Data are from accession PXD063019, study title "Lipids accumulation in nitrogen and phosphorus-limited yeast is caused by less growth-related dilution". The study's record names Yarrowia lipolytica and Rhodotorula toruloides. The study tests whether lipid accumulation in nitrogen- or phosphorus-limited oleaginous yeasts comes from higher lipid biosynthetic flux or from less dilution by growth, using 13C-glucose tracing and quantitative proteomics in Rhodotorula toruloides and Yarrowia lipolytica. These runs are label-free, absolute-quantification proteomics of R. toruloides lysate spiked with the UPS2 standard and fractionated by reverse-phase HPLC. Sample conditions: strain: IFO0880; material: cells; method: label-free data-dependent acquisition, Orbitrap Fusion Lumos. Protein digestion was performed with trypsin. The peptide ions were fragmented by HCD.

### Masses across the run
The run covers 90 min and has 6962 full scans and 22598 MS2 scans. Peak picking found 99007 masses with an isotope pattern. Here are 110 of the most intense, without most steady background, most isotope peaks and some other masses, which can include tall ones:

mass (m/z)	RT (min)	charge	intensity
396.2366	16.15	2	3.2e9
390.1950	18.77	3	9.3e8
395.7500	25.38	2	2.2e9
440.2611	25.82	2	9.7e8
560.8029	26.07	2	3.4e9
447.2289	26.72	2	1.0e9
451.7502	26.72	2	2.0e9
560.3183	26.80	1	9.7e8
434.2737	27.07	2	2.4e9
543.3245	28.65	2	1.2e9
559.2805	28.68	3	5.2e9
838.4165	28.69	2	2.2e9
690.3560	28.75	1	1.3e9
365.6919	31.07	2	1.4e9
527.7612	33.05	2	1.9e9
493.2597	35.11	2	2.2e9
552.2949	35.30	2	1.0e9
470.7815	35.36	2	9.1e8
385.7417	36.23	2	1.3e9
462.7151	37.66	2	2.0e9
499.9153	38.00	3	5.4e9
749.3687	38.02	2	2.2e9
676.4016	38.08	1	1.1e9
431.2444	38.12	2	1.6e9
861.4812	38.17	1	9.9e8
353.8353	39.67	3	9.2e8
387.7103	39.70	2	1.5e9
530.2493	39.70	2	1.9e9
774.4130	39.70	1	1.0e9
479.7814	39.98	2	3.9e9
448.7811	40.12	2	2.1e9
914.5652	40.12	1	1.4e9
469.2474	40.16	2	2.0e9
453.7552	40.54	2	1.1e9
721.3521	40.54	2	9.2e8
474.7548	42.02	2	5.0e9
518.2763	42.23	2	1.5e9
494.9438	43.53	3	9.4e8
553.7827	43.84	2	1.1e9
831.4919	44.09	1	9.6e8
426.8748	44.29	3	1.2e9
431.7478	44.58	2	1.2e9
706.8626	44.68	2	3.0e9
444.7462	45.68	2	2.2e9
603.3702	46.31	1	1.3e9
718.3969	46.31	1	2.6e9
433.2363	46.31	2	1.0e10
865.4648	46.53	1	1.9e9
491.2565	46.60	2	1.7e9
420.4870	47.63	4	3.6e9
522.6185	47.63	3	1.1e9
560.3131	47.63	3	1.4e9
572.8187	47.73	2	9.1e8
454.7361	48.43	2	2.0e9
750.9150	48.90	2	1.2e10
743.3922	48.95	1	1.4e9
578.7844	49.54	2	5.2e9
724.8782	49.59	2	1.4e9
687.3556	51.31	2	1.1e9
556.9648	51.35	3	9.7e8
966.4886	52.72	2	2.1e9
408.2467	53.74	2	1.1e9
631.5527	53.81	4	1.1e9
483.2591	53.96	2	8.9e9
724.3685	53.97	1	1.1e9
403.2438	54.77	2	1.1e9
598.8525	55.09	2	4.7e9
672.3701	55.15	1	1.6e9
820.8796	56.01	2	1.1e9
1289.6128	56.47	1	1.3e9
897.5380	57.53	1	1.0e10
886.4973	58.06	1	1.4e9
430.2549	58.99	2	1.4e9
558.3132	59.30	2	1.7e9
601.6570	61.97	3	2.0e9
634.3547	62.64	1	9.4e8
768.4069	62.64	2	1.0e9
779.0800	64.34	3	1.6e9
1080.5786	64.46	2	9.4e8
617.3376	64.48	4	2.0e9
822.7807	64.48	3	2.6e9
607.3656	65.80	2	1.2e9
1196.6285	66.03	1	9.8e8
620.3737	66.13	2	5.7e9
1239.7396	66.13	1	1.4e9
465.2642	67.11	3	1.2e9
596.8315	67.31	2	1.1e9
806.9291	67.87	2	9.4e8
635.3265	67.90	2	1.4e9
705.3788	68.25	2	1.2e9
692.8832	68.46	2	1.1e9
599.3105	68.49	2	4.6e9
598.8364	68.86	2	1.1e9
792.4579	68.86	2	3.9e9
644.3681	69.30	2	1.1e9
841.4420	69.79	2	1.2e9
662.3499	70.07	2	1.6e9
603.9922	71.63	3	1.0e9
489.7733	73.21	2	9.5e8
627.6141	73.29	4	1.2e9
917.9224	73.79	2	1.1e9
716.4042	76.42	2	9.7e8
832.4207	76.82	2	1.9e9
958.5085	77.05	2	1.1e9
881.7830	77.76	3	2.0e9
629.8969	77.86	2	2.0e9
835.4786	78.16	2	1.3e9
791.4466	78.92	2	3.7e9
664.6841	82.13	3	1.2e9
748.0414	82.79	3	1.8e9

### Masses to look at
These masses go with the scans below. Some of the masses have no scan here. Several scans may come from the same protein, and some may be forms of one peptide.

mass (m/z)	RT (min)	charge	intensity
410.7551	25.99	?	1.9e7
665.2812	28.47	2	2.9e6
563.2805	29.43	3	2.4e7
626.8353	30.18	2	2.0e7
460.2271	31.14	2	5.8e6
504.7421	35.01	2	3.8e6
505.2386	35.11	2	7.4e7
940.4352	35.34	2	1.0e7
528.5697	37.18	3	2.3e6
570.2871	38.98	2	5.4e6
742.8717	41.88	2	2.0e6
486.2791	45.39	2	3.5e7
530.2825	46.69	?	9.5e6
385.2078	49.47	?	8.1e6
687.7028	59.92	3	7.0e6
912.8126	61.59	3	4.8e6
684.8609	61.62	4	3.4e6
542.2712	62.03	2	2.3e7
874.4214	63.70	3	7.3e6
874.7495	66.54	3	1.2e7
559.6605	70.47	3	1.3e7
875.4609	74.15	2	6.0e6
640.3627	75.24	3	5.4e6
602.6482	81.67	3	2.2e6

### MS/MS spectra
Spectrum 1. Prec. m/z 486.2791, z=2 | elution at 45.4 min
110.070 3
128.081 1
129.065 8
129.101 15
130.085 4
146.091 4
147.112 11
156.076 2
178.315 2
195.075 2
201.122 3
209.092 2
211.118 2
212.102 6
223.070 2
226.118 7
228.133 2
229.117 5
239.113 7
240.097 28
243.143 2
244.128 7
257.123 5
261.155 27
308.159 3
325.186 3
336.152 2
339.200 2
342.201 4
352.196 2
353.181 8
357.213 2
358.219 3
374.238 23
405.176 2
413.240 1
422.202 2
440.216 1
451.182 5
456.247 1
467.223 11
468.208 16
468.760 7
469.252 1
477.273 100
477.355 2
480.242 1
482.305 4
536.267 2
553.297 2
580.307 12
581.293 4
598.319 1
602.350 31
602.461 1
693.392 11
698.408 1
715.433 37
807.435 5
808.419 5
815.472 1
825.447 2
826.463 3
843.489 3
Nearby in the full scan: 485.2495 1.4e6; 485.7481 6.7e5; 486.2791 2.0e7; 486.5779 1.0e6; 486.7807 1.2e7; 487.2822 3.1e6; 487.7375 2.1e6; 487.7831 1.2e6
Peptide call: QQLDILNK (very likely)
Ion assignments: 129.10 y1-H2O, 130.09 y1-NH3, 147.11 y1, 201.12 int(LD-CO), 228.13 int(LN), 229.12 int(LD), 239.11 b2-H2O, 240.10 b2-NH3, 243.14 y2-H2O, 244.13 y2-NH3, 257.12 b2, 261.16 y2, 342.20 int(LDI), 352.20 b3-H2O, 353.18 b3-NH3, 357.21 y3-NH3, 358.22 y6 2+, 374.24 y3, 413.24 y7-H2O 2+, 456.25 int(DILN), 467.22 b4-H2O, 468.21 b4-NH3, 477.27 p-H2O 2+, 580.31 b5-H2O, 581.29 b5-NH3, 598.32 b5, 602.35 y5, 693.39 b6-H2O, 698.41 y6-NH3, 715.43 y6, 807.44 b7-H2O, 808.42 b7-NH3, 825.45 b7, 826.46 y7-NH3, 843.49 y7

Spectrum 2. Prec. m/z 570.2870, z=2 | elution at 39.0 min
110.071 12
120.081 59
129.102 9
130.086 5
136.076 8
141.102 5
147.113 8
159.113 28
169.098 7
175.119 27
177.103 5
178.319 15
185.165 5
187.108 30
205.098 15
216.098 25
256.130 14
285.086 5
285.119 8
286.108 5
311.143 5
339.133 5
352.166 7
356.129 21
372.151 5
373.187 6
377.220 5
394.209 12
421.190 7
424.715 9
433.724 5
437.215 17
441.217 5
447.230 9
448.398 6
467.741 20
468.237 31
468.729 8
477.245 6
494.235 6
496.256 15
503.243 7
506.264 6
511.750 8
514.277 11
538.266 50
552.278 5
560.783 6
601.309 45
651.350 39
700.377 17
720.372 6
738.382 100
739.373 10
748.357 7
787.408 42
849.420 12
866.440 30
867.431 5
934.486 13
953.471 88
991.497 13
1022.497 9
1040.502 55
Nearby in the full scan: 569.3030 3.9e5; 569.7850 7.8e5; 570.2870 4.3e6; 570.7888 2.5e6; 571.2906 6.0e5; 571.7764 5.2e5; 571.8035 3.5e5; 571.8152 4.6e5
Peptide call: VSSQSLTFDR (near certain)
Ion assignments: 120.08 F immonium, 159.11 a2, 169.10 b2-H2O, 175.12 y1, 187.11 b2, 216.10 int(SQ), 256.13 b3-H2O, 424.72 y7-H2O 2+, 433.72 y7 2+, 437.22 y3, 468.24 y8-H2O 2+, 468.73 y8-NH3 2+, 477.25 y8 2+, 511.75 y9-H2O 2+, 538.27 y4, 651.35 y5, 720.37 y6-H2O, 738.38 y6, 849.42 y7-NH3, 866.44 y7, 953.47 y8, 1022.50 y9-H2O, 1040.50 y9

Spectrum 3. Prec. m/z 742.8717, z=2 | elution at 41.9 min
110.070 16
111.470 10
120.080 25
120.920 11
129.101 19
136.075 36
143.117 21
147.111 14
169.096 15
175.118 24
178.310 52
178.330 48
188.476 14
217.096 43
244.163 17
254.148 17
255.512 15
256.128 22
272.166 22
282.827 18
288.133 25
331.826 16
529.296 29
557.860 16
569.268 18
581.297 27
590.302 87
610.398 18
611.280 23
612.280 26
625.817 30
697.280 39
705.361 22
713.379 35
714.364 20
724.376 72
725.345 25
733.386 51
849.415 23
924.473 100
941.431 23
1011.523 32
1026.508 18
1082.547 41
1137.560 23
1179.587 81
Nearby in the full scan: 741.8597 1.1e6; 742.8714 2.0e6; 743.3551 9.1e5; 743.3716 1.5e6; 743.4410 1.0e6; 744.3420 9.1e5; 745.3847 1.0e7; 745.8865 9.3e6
Peptide call: FSAPASPNPSPGLDK (near certain)
Ion assignments: 120.08 F immonium, 129.10 y1-H2O, 147.11 y1, 169.10 int(AP), 217.10 b2-H2O, 256.13 int(SAP), 288.13 b3-H2O, 529.30 y5, 581.30 y12-H2O 2+, 590.30 y12 2+, 625.82 y13 2+, 713.38 y7, 924.47 y9, 1011.52 y10, 1082.55 y11, 1179.59 y12

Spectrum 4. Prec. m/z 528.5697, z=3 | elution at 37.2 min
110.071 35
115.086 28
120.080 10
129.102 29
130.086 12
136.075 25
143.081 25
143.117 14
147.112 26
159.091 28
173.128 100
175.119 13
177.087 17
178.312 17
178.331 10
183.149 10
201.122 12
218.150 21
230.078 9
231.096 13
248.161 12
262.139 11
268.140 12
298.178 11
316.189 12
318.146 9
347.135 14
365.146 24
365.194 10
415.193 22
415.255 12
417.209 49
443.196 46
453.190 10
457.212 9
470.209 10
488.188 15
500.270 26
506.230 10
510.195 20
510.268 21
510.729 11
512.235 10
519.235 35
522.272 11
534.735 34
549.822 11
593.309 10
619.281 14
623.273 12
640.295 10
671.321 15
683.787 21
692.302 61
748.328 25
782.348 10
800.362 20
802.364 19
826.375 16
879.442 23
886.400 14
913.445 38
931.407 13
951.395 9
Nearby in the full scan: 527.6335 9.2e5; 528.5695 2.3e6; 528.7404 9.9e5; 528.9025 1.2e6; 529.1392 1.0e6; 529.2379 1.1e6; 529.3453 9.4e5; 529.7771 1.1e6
Peptide call: SLWEHEGPEADDAK (near certain)
Ion assignments: 110.07 H immonium, 129.10 y1-H2O, 130.09 y1-NH3, 147.11 y1, 159.09 W immonium, 173.13 a2, 201.12 b2, 218.15 y2, 318.15 b5-H2O 2+, 453.19 int(WEH), 519.24 y5, 534.74 y10 2+, 683.79 b12 2+, 692.30 y12 2+, 782.35 b6, 802.36 y8, 931.41 y9

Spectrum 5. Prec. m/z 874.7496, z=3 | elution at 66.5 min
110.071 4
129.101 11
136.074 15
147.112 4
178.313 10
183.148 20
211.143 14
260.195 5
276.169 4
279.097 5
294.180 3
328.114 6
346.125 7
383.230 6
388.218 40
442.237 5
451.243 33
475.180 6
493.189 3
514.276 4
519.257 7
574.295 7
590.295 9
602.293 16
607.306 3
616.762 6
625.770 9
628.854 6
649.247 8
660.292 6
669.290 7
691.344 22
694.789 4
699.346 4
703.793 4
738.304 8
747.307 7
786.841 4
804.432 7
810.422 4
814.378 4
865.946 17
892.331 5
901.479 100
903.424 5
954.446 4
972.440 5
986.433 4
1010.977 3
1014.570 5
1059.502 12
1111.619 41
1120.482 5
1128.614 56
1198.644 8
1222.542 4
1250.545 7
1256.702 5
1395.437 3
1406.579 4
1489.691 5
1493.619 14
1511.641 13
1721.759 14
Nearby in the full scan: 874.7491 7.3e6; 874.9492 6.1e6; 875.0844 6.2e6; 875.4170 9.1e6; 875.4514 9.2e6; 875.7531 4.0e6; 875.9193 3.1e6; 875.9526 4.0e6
Peptide call: YTSHLPN[Deamidated]GTYDSSSPIPLTAMPGSK (near certain)
Ion assignments: 110.07 H immonium, 129.10 y1-H2O, 136.07 Y immonium, 147.11 y1, 183.15 int(LP-CO), 211.14 int(LP), 279.10 int(YD), 383.23 int(PLTA), 388.22 y4, 442.24 y9-H2O 2+, 451.24 y9 2+, 519.26 y5, 574.30 a5, 590.30 y6, 602.29 b5, 616.76 b11-H2O 2+, 625.77 b11 2+, 649.25 int(PN[Deamidated]GTYD), 660.29 b12-H2O 2+, 669.29 b12 2+, 691.34 y7, 699.35 b6, 703.79 b13-H2O 2+, 747.31 b14-H2O 2+, 804.43 y8, 814.38 b7, 901.48 y9, 954.45 b9-H2O, 972.44 b9, 1010.98 y20 2+, 1014.57 y10, 1111.62 y11, 1198.64 y12, 1222.54 a11, 1250.55 b11, 1406.58 b13-H2O, 1493.62 b14-H2O, 1511.64 b14, 1721.76 b16

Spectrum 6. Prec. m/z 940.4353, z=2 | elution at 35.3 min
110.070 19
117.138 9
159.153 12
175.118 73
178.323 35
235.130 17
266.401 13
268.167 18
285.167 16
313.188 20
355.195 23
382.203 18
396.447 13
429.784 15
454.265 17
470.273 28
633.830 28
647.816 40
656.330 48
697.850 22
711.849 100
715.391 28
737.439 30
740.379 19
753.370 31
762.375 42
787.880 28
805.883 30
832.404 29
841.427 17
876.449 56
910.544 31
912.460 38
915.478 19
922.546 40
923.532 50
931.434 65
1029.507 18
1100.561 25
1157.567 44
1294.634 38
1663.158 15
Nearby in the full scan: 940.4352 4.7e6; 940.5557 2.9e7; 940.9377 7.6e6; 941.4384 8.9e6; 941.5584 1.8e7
Peptide call: unknown

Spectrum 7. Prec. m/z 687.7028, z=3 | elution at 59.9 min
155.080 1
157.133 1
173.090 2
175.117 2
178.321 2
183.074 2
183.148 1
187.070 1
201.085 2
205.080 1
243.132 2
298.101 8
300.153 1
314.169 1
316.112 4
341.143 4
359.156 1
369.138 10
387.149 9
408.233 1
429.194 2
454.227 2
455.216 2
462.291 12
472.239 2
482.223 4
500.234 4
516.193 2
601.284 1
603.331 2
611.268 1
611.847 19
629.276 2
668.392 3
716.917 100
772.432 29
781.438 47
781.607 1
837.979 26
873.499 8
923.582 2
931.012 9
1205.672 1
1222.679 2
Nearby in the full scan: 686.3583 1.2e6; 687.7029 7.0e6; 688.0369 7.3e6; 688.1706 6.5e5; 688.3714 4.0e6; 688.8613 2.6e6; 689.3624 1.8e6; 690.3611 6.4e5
Peptide call: EADAIEPIPSDAPTRPILR (near certain)
Ion assignments: 173.09 a2, 175.12 y1, 183.07 b2-H2O, 187.07 int(AD), 201.09 b2, 243.13 int(IE), 298.10 b3-H2O, 300.15 int(DAI), 314.17 int(AIE), 316.11 b3, 359.16 a4, 369.14 b4-H2O, 387.15 b4, 429.19 int(DAIE), 462.29 y8 2+, 472.24 a5, 482.22 b5-H2O, 500.23 b5, 601.28 a6, 603.33 y11-NH3 2+, 611.27 b6-H2O, 611.85 y11 2+, 629.28 b6, 668.39 y12 2+, 716.92 y13 2+, 772.43 y14-H2O 2+, 781.44 y14 2+, 837.98 y15 2+, 873.50 y16 2+, 923.58 y8, 931.01 y17 2+, 1205.67 y11-NH3, 1222.68 y11

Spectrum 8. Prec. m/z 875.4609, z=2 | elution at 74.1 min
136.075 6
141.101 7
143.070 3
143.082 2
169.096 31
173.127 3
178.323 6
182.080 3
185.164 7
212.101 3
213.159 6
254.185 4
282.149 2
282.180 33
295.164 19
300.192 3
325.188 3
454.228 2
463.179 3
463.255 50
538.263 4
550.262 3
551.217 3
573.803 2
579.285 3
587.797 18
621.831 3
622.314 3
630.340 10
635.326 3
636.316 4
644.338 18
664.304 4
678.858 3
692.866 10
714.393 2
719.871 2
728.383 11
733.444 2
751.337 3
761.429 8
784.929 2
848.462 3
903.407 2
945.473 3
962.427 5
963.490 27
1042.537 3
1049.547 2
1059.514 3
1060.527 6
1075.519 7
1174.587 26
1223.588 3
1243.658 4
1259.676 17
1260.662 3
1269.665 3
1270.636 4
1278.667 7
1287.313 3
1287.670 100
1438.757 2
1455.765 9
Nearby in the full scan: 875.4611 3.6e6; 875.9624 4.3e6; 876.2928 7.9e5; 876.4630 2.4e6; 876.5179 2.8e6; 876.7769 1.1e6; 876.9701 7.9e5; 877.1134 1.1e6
Peptide call: LVSNPLHSDPNLPALY (near certain)
Ion assignments: 136.08 Y immonium, 141.10 int(PA-CO), 169.10 int(PA), 182.08 y1, 185.16 a2, 212.10 int(NP), 213.16 b2, 282.18 b3-H2O, 295.16 y2, 300.19 b3, 325.19 int(NPL), 463.26 y4, 550.26 int(PLHSD), 579.29 b11-NH3 2+, 587.80 b11 2+, 635.33 b12-H2O 2+, 644.34 b12 2+, 692.87 b13 2+, 719.87 b14-NH3 2+, 728.38 b14 2+, 761.43 b7, 784.93 b15 2+, 848.46 b8, 945.47 b9-H2O, 963.49 b9, 1042.54 b10-H2O, 1174.59 b11, 1259.68 a12, 1269.67 b12-H2O, 1270.64 b12-NH3, 1287.67 b12, 1455.77 b14

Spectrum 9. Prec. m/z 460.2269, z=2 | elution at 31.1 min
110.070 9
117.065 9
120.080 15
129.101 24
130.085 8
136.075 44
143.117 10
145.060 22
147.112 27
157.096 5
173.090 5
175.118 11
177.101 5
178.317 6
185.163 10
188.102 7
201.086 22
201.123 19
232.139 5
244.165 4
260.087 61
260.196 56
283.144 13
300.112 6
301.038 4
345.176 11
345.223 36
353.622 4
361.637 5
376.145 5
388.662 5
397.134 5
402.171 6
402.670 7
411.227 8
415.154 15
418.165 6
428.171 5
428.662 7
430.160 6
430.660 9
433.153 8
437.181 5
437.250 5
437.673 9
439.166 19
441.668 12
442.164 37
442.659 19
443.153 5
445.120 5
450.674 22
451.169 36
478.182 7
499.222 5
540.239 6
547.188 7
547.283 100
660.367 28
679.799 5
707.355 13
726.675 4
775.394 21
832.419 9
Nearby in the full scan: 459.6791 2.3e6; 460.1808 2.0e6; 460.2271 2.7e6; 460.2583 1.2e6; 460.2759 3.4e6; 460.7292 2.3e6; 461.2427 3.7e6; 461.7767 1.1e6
Peptide call: SGDISDLGR (near certain)
Ion assignments: 117.07 a2, 145.06 b2, 175.12 y1, 232.14 y2, 260.09 b3, 345.22 y3, 547.28 y5, 660.37 y6, 775.39 y7, 832.42 y8

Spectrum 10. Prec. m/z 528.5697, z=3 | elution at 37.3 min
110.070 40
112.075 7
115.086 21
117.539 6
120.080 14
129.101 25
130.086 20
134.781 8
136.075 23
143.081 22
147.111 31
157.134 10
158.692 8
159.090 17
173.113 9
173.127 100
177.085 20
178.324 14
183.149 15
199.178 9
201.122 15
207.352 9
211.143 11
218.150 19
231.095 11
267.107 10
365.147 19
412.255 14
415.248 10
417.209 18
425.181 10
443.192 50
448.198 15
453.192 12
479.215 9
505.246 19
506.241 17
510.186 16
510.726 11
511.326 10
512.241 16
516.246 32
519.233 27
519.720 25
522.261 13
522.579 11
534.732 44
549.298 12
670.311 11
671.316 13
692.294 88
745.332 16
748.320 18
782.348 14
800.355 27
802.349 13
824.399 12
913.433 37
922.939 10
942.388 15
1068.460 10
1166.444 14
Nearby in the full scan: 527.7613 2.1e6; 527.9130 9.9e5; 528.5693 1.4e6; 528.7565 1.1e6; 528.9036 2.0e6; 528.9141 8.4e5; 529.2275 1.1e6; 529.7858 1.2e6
The same precursor as scan 4 and at about the same time. Recurring here: scan 4's b2, b6, y1, y2, y5, y8, y10 2+ and y12 2+.
Peptide call: SLWEHEGPEADDAK (near certain)
Ion assignments: 110.07 H immonium, 129.10 y1-H2O, 130.09 y1-NH3, 147.11 y1, 159.09 W immonium, 173.13 a2, 201.12 b2, 218.15 y2, 267.11 int(EH), 448.20 y4, 516.25 b4, 519.23 y5, 534.73 y10 2+, 692.29 y12 2+, 745.33 y7, 782.35 b6, 802.35 y8, 1068.46 y10

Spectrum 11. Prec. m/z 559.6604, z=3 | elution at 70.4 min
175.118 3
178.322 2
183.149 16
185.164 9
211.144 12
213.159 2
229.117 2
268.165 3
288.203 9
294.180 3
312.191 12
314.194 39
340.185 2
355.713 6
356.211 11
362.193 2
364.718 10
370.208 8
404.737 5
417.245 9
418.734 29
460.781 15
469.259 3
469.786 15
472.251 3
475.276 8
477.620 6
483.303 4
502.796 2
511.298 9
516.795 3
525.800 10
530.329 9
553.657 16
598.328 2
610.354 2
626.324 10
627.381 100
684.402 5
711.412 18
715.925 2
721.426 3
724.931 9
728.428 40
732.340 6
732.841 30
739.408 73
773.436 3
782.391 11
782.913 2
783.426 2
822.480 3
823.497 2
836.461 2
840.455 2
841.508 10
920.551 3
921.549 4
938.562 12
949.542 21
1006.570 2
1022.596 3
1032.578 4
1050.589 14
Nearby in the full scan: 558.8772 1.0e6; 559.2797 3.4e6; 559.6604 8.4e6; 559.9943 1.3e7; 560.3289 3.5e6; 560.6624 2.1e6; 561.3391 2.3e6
Peptide call: LDSRPGIPLTPIELR (near certain)
Ion assignments: 175.12 y1, 183.15 int(IP-CO), 211.14 int(IP), 229.12 b2, 268.17 int(PGI), 288.20 y2, 294.18 int(PLT-H2O), 312.19 int(PLT), 314.19 y5 2+, 340.19 int(PIE), 355.71 y6-H2O 2+, 364.72 y6 2+, 370.21 b7 2+, 417.25 y3, 418.73 b8 2+, 460.78 y8-H2O 2+, 469.79 y8 2+, 472.25 b4, 475.28 b9 2+, 516.80 b10-H2O 2+, 525.80 b10 2+, 530.33 y4, 553.66 p-H2O 3+, 598.33 a6, 610.35 y5-NH3, 626.32 b6, 627.38 y5, 711.41 a7, 715.93 y13-H2O 2+, 724.93 y13 2+, 728.43 y6, 739.41 b7, 773.44 y14-H2O 2+, 823.50 y7-H2O, 836.46 b8, 841.51 y7, 920.55 y8-H2O, 921.55 a9, 938.56 y8, 949.54 b9, 1022.60 a10, 1032.58 b10-H2O, 1050.59 b10

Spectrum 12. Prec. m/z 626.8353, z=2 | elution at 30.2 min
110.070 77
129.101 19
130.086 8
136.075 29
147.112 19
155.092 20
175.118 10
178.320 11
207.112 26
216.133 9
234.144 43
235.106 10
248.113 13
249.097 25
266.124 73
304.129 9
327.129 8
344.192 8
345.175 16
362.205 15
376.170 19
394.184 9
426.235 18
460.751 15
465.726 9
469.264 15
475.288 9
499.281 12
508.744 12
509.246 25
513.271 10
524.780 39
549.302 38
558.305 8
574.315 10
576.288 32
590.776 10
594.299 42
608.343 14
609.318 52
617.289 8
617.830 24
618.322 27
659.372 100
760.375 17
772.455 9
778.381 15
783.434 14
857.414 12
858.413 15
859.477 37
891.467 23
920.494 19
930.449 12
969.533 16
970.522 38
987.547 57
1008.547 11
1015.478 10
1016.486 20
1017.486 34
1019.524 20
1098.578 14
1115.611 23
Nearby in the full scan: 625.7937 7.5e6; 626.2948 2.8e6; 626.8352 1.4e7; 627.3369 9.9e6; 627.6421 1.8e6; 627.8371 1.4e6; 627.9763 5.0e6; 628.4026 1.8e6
Peptide call: HQQSLPSLQSK (near certain)
Ion assignments: 110.07 H immonium, 129.10 y1-H2O, 130.09 y1-NH3, 147.11 y1, 216.13 y2-H2O, 234.14 y2, 248.11 b2-H2O, 249.10 b2-NH3, 266.12 b2, 344.19 y3-H2O, 345.18 y3-NH3, 362.21 y3, 376.17 b3-H2O, 394.18 b3, 426.24 int(QSLP), 475.29 y4, 549.30 y10-H2O 2+, 558.31 y10 2+, 576.29 b5-H2O, 594.30 b5, 617.83 p-H2O 2+, 618.32 p-NH3 2+, 659.37 y6, 760.38 b7-H2O, 772.46 y7, 778.38 b7, 859.48 y8, 891.47 b8, 969.53 y9-H2O, 970.52 y9-NH3, 987.55 y9, 1019.52 b9, 1098.58 y10-NH3, 1115.61 y10

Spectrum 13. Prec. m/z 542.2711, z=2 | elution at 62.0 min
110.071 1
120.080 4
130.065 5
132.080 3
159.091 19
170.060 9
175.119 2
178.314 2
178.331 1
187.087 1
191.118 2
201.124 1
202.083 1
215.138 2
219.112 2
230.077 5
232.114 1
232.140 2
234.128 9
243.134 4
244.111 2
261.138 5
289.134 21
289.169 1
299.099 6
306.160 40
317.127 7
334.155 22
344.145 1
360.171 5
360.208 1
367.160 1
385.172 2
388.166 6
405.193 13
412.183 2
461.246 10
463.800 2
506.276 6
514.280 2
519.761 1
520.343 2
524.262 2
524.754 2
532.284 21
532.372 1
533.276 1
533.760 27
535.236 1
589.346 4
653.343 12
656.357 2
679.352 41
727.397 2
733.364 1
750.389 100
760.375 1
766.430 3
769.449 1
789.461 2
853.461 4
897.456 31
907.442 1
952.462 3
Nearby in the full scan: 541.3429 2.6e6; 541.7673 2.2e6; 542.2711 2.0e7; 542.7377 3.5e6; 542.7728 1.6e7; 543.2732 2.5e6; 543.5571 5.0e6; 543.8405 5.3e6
Peptide call: WFAFATQGR (near certain)
Ion assignments: 120.08 F immonium, 159.09 W immonium, 175.12 y1, 191.12 int(FA-CO), 219.11 int(FA), 232.14 y2, 306.16 a2, 334.16 b2, 405.19 b3, 461.25 y4, 532.28 y5, 533.76 p-NH3 2+, 679.35 y6, 733.36 y7-NH3, 750.39 y7, 897.46 y8

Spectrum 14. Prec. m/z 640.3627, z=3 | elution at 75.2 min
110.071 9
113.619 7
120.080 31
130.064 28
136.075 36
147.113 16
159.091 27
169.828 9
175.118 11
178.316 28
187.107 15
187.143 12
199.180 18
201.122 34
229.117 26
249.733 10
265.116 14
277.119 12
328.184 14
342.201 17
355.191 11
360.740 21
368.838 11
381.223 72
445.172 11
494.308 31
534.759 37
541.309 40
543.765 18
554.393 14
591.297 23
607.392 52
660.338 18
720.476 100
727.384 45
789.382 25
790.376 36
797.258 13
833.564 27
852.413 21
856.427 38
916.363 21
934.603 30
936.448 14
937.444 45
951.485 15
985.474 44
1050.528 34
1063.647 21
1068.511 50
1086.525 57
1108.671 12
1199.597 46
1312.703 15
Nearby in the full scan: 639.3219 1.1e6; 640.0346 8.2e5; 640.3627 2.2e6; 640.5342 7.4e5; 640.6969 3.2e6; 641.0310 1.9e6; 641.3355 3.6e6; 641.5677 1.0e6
Peptide call: ERGVVWEETIILLPHK (near certain)
Ion assignments: 110.07 H immonium, 147.11 y1, 159.09 W immonium, 355.19 b6-H2O 2+, 360.74 y6 2+, 381.22 y3, 445.17 int(WEE), 494.31 y4, 534.76 b9-H2O 2+, 541.31 b5, 543.77 b9 2+, 591.30 b10-H2O 2+, 607.39 y5, 720.48 y6, 727.38 b6, 833.56 y7, 856.43 b7, 934.60 y8, 985.47 b8, 1063.65 y9, 1068.51 b9-H2O, 1086.53 b9, 1199.60 b10, 1312.70 b11

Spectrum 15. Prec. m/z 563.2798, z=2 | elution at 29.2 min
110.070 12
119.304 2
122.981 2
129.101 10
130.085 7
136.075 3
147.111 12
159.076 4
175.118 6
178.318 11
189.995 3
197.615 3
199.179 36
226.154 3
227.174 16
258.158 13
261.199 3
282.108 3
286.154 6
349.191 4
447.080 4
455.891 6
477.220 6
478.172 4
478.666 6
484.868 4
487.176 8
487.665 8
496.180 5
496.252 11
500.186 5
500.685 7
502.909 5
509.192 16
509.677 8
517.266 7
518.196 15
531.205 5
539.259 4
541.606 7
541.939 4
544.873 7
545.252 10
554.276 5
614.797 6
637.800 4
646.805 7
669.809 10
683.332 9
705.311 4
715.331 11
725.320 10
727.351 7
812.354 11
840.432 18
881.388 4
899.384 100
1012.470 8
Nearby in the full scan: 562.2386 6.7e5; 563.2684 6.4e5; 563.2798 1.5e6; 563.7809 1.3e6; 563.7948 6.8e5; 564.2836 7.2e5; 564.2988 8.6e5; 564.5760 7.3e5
Peptide call: LLSSNDSAYR (very likely)
Ion assignments: 136.08 Y immonium, 175.12 y1, 199.18 a2, 227.17 b2, 496.25 y4, 554.28 p-H2O 2+, 725.32 y6, 812.35 y7, 899.38 y8, 1012.47 y9

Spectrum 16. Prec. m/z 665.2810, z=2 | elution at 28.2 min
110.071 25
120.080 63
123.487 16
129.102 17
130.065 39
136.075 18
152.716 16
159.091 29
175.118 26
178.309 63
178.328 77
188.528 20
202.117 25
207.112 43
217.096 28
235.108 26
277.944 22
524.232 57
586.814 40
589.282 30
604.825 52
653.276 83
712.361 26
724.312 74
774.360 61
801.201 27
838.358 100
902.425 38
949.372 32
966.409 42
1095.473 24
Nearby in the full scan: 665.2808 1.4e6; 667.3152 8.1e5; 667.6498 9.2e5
Peptide call: FSEQNAEMM[Oxidation]AR (likely); or FSEQNAEM[Oxidation]MAR (long shot)
Ion assignments for the first candidate: 120.08 F immonium, 175.12 y1, 207.11 a2, 217.10 b2-H2O, 235.11 b2, 524.23 y4, 653.28 y5, 724.31 y6, 774.36 y7-CH4SO, 838.36 y7, 949.37 y8-NH3, 966.41 y8, 1095.47 y9

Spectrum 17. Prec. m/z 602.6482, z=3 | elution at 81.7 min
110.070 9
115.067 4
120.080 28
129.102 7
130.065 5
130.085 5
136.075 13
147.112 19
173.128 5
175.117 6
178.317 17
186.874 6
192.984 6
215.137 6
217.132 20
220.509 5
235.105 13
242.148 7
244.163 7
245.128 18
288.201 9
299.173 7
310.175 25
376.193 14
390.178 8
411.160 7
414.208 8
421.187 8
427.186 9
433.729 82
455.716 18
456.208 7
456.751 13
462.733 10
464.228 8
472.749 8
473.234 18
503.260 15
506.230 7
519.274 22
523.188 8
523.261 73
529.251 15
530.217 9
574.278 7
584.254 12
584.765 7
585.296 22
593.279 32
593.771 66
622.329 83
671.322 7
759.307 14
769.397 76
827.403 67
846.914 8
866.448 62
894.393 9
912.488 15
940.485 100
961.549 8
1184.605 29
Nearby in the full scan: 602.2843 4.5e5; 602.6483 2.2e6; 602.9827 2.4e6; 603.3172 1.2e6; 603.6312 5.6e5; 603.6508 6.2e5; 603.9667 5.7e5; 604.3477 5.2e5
Peptide call: LGVFHSADLPFVFNSR (near certain)
Ion assignments: 110.07 H immonium, 120.08 F immonium, 175.12 y1, 217.13 int(PF-CO), 245.13 int(PF), 376.19 y3, 411.16 int(HSAD), 414.21 b8 2+, 433.73 y7 2+, 506.23 y4-NH3, 519.27 b10 2+, 523.26 y4, 622.33 y5, 769.40 y6, 827.40 b8, 866.45 y7, 912.49 a9, 940.49 b9, 1184.61 b11

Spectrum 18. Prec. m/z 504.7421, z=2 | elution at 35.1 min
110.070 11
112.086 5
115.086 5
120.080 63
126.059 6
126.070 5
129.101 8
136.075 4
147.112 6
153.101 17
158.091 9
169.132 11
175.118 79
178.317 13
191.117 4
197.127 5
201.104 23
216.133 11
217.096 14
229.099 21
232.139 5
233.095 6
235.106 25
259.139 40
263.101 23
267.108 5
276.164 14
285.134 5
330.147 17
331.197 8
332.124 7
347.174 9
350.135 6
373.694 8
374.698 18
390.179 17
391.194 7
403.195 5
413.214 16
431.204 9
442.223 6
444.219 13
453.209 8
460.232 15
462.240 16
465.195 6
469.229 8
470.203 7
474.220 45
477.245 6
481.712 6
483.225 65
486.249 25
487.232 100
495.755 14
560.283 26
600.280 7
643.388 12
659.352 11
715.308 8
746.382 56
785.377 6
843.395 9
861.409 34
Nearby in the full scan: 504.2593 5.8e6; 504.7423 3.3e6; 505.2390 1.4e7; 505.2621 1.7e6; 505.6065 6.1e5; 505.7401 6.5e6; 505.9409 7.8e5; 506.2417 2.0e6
Peptide call: FDSVFHEK (near certain)
Ion assignments: 110.07 H immonium, 120.08 F immonium, 129.10 y1-H2O, 147.11 y1, 235.11 a2, 263.10 b2, 332.12 b3-H2O, 350.14 b3, 373.69 y6 2+, 413.21 y3, 431.20 y7 2+, 560.28 y4, 659.35 y5, 715.31 b6-H2O, 746.38 y6, 843.40 y7-H2O, 861.41 y7

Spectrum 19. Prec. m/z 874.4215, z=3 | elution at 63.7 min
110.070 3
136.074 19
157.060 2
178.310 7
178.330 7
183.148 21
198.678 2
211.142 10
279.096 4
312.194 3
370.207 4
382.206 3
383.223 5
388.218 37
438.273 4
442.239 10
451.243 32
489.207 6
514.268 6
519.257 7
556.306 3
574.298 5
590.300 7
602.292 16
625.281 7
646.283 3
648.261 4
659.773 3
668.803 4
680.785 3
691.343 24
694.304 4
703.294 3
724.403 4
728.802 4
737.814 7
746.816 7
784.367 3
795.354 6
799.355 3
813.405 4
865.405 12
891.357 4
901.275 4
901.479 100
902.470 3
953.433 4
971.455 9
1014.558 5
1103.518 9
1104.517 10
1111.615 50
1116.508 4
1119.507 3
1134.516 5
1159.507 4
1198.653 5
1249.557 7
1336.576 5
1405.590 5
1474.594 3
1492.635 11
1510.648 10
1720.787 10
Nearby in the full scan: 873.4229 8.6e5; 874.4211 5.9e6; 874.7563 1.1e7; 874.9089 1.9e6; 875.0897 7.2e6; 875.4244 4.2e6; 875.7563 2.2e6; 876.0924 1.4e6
Relative to scan 5, this peptide measures about 0.98 Da lighter. Recurring here: scan 5's y5, y6, y7, y9, y9 2+, y10, y11 and y12. Shifted by that mass, divided by the ion's charge: that scan's b9 to 971.46, b11 to 1249.56, b11 2+ to 625.28, b12 2+ to 668.80, b14 to 1510.65.
Peptide call: YTSHLPNGTYDSSSPIPLTAMPGSK (near certain)
Ion assignments: 110.07 H immonium, 136.07 Y immonium, 183.15 int(LP-CO), 211.14 int(LP), 279.10 int(YD), 312.19 int(PLT), 370.21 y4-H2O, 382.21 int(LPNG), 388.22 y4, 442.24 y9-H2O 2+, 451.24 y9 2+, 489.21 b4, 514.27 int(PLTAM), 519.26 y5, 556.31 y11 2+, 574.30 a5, 590.30 y6, 602.29 b5, 625.28 b11 2+, 648.26 int(PNGTYD), 668.80 b12 2+, 691.34 y7, 703.29 b13-H2O 2+, 746.82 b14-H2O 2+, 795.35 b15-H2O 2+, 901.48 y9, 953.43 b9-H2O, 971.46 b9, 1014.56 y10, 1111.62 y11, 1116.51 b10-H2O, 1134.52 b10, 1198.65 y12, 1249.56 b11, 1336.58 b12, 1405.59 b13-H2O, 1492.64 b14-H2O, 1510.65 b14, 1720.79 b16

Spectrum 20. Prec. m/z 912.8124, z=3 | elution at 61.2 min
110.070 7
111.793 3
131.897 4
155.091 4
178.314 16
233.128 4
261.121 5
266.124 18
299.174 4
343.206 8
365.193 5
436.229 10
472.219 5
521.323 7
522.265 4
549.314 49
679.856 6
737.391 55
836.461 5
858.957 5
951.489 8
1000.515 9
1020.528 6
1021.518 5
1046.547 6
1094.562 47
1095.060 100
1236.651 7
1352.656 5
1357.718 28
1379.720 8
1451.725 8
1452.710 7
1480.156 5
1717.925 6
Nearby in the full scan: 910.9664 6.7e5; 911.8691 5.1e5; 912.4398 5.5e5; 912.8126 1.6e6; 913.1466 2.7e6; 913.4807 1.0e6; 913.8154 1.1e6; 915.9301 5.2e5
Peptide call: HQVALPPNYPYVPISSHVPPAEPAR (very likely)
Ion assignments: 110.07 H immonium, 233.13 int(YP-CO), 261.12 int(YP), 266.12 b2, 343.21 y3, 365.19 b3, 436.23 b4, 472.22 int(PPNY), 522.27 y10-NH3 2+, 549.31 b5, 737.39 y7, 836.46 y8, 858.96 y16 2+, 1000.52 b18 2+, 1020.53 b9, 1094.56 y20 2+, 1095.06 y20 2+ isotope, 1357.72 y13, 1379.72 b12

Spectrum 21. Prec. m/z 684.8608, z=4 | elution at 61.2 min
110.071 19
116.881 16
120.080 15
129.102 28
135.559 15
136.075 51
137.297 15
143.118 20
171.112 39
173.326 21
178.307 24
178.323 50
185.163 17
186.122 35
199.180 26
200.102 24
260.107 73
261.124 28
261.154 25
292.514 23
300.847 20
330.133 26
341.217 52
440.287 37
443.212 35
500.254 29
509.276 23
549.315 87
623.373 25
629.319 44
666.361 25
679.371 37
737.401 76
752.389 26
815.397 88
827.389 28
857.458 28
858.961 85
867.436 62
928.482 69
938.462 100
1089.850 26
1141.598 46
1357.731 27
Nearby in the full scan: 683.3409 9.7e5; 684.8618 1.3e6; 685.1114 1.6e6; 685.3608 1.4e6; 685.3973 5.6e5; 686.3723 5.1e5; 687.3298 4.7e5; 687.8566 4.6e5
The same neutral mass as scan 20, at another charge and at about the same time. The peaks in common include scan 20's b5, y7, y13 and y16 2+.
Peptide call: HQVALPPNYPYVPISSHVPPAEPAR (toss-up)
Ion assignments: 110.07 H immonium, 136.08 Y immonium, 549.32 b5, 679.37 y13 2+, 737.40 y7, 857.46 b8, 858.96 y16 2+, 1357.73 y13

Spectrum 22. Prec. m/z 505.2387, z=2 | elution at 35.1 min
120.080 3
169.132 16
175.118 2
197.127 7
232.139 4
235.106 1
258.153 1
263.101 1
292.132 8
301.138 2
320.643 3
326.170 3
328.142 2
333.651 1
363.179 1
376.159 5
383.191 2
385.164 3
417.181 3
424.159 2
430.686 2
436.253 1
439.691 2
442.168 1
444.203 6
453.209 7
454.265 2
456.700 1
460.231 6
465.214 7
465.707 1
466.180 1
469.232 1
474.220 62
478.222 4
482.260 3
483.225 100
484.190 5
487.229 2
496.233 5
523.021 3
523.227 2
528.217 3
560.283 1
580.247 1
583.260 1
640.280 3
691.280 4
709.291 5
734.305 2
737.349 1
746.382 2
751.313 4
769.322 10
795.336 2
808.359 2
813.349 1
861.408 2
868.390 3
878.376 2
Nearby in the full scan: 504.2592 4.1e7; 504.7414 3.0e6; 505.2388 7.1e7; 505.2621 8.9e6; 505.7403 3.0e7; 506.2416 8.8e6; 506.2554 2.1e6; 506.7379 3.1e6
Peptide call: SLVEM[Oxidation]EER picked at isotope +1 (long shot); or FDSVFHEK picked at isotope +1 (long shot)
Ion assignments for the first candidate: 175.12 y1, 496.23 p-NH3 2+, 580.25 y4, 691.28 y5-H2O, 709.29 y5, 808.36 y6

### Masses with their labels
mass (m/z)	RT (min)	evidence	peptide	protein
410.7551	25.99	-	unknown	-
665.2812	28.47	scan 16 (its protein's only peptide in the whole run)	FSEQNAEMM[Oxidation]AR (site uncertain)	Mitochondrial import inner membrane translocase subunit (A0A061B2H9) (rests on one peptide)
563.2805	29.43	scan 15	LLSSNDSAYR	Secretory pathway protein Sec39-domain containing protein (A0A2T0AG03)
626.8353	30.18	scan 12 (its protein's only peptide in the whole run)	HQQSLPSLQSK	Uncharacterized protein (A0A0K3CFI2) (rests on one peptide)
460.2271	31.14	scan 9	SGDISDLGR	BY PROTMAP: gi|342320931|gb|EGU12869.1| Proteophosphoglycan ppg4 [Rhodotorula glutinis ATCC 204091] (A0A0K3CAW4)
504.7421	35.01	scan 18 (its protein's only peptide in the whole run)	FDSVFHEK	WD repeat protein YBl104C-like protein (A0A511KNH1) (rests on one peptide)
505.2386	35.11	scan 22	SLVEM[Oxidation]EER picked at isotope +1 (only a guess)	-
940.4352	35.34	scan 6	unknown	-
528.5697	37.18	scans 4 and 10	SLWEHEGPEADDAK	BY PROTMAP: gi|472580555|gb|EMS18347.1| carboxylesterase type B [Rhodosporidium toruloides NP11] gi|647401877|emb|CDR48232.1| RHTO0S16e04104g1_1 [Rhodosporidium toruloides] (A0A0K3CCQ5)
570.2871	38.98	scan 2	VSSQSLTFDR	Capsular associated protein (A0A0K3CCT8)
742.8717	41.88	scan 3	FSAPASPNPSPGLDK	BY PROTMAP: gi|342320931|gb|EGU12869.1| Proteophosphoglycan ppg4 [Rhodotorula glutinis ATCC 204091] (A0A0K3CAW4)
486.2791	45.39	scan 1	QQLDILNK	BY PROTMAP: gi|647394422|emb|CDR35651.1| RHTO0S01e04082g1_1 [Rhodosporidium toruloides] (A0A0K3CKK7)
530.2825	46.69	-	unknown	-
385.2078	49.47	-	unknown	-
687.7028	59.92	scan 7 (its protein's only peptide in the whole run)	EADAIEPIPSDAPTRPILR	Uncharacterized protein (A0A0K3CMN3) (rests on one peptide)
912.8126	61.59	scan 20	HQVALPPNYPYVPISSHVPPAEPAR	BY PROTMAP: gi|647394422|emb|CDR35651.1| RHTO0S01e04082g1_1 [Rhodosporidium toruloides] (A0A0K3CKK7)
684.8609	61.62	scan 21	HQVALPPNYPYVPISSHVPPAEPAR (uncertain)	BY PROTMAP: gi|647394422|emb|CDR35651.1| RHTO0S01e04082g1_1 [Rhodosporidium toruloides] (A0A0K3CKK7), if the peptide is right
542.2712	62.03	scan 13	WFAFATQGR	Capsular associated protein (A0A0K3CCT8)
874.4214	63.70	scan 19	YTSHLPNGTYDSSSPIPLTAMPGSK	BY PROTMAP: gi|472580555|gb|EMS18347.1| carboxylesterase type B [Rhodosporidium toruloides NP11] gi|647401877|emb|CDR48232.1| RHTO0S16e04104g1_1 [Rhodosporidium toruloides] (A0A0K3CCQ5)
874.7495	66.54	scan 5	YTSHLPN[Deamidated]GTYDSSSPIPLTAMPGSK	BY PROTMAP: gi|472580555|gb|EMS18347.1| carboxylesterase type B [Rhodosporidium toruloides NP11] gi|647401877|emb|CDR48232.1| RHTO0S16e04104g1_1 [Rhodosporidium toruloides] (A0A0K3CCQ5)
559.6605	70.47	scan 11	LDSRPGIPLTPIELR	Secretory pathway protein Sec39-domain containing protein (A0A2T0AG03)
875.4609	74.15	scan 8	LVSNPLHSDPNLPALY	BY PROTMAP: gi|647394422|emb|CDR35651.1| RHTO0S01e04082g1_1 [Rhodosporidium toruloides] (A0A0K3CKK7)
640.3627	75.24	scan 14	ERGVVWEETIILLPHK	BY PROTMAP: gi|647394422|emb|CDR35651.1| RHTO0S01e04082g1_1 [Rhodosporidium toruloides] (A0A0K3CKK7)
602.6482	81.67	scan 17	LGVFHSADLPFVFNSR	BY PROTMAP: gi|472580555|gb|EMS18347.1| carboxylesterase type B [Rhodosporidium toruloides NP11] gi|647401877|emb|CDR48232.1| RHTO0S16e04104g1_1 [Rhodosporidium toruloides] (A0A0K3CCQ5)

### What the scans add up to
- Scans 1, 8, 14 and 20: 4 peptides of BY PROTMAP: gi|647394422|emb|CDR35651.1| RHTO0S01e04082g1_1 [Rhodosporidium toruloides] (FGENESH: predicted gene_10.176, A0A0K3CKK7). These scans cover residues 133-157, 284-299, 663-670 and 849-864 of its 1089 residues. Scan 21 may belong here too.
- Scans 2 and 13: 2 peptides of Capsular associated protein (FGENESH: predicted gene_6.352, A0A0K3CCT8). These scans cover residues 179-188 and 208-216 of its 755 residues.
- Scans 3 and 9: 2 peptides of BY PROTMAP: gi|342320931|gb|EGU12869.1| Proteophosphoglycan ppg4 [Rhodotorula glutinis ATCC 204091] (FGENESH: predicted gene_5.295, A0A0K3CAW4). These scans cover residues 255-269 and 538-546 of its 659 residues.
- Scans 4, 5, 10, 17 and 19: 3 peptides of BY PROTMAP: gi|472580555|gb|EMS18347.1| carboxylesterase type B [Rhodosporidium toruloides NP11] gi|647401877|emb|CDR48232.1| RHTO0S16e04104g1_1 [Rhodosporidium toruloides] (FGENESH: predicted gene_6.322, A0A0K3CCQ5). These scans cover residues 388-412 and 456-485 of its 560 residues.
- Scans 11 and 15: 2 peptides of Secretory pathway protein Sec39-domain containing protein (AAT19DRAFT_12344, A0A2T0AG03). These scans cover residues 765-779 and 791-800 of its 1243 residues.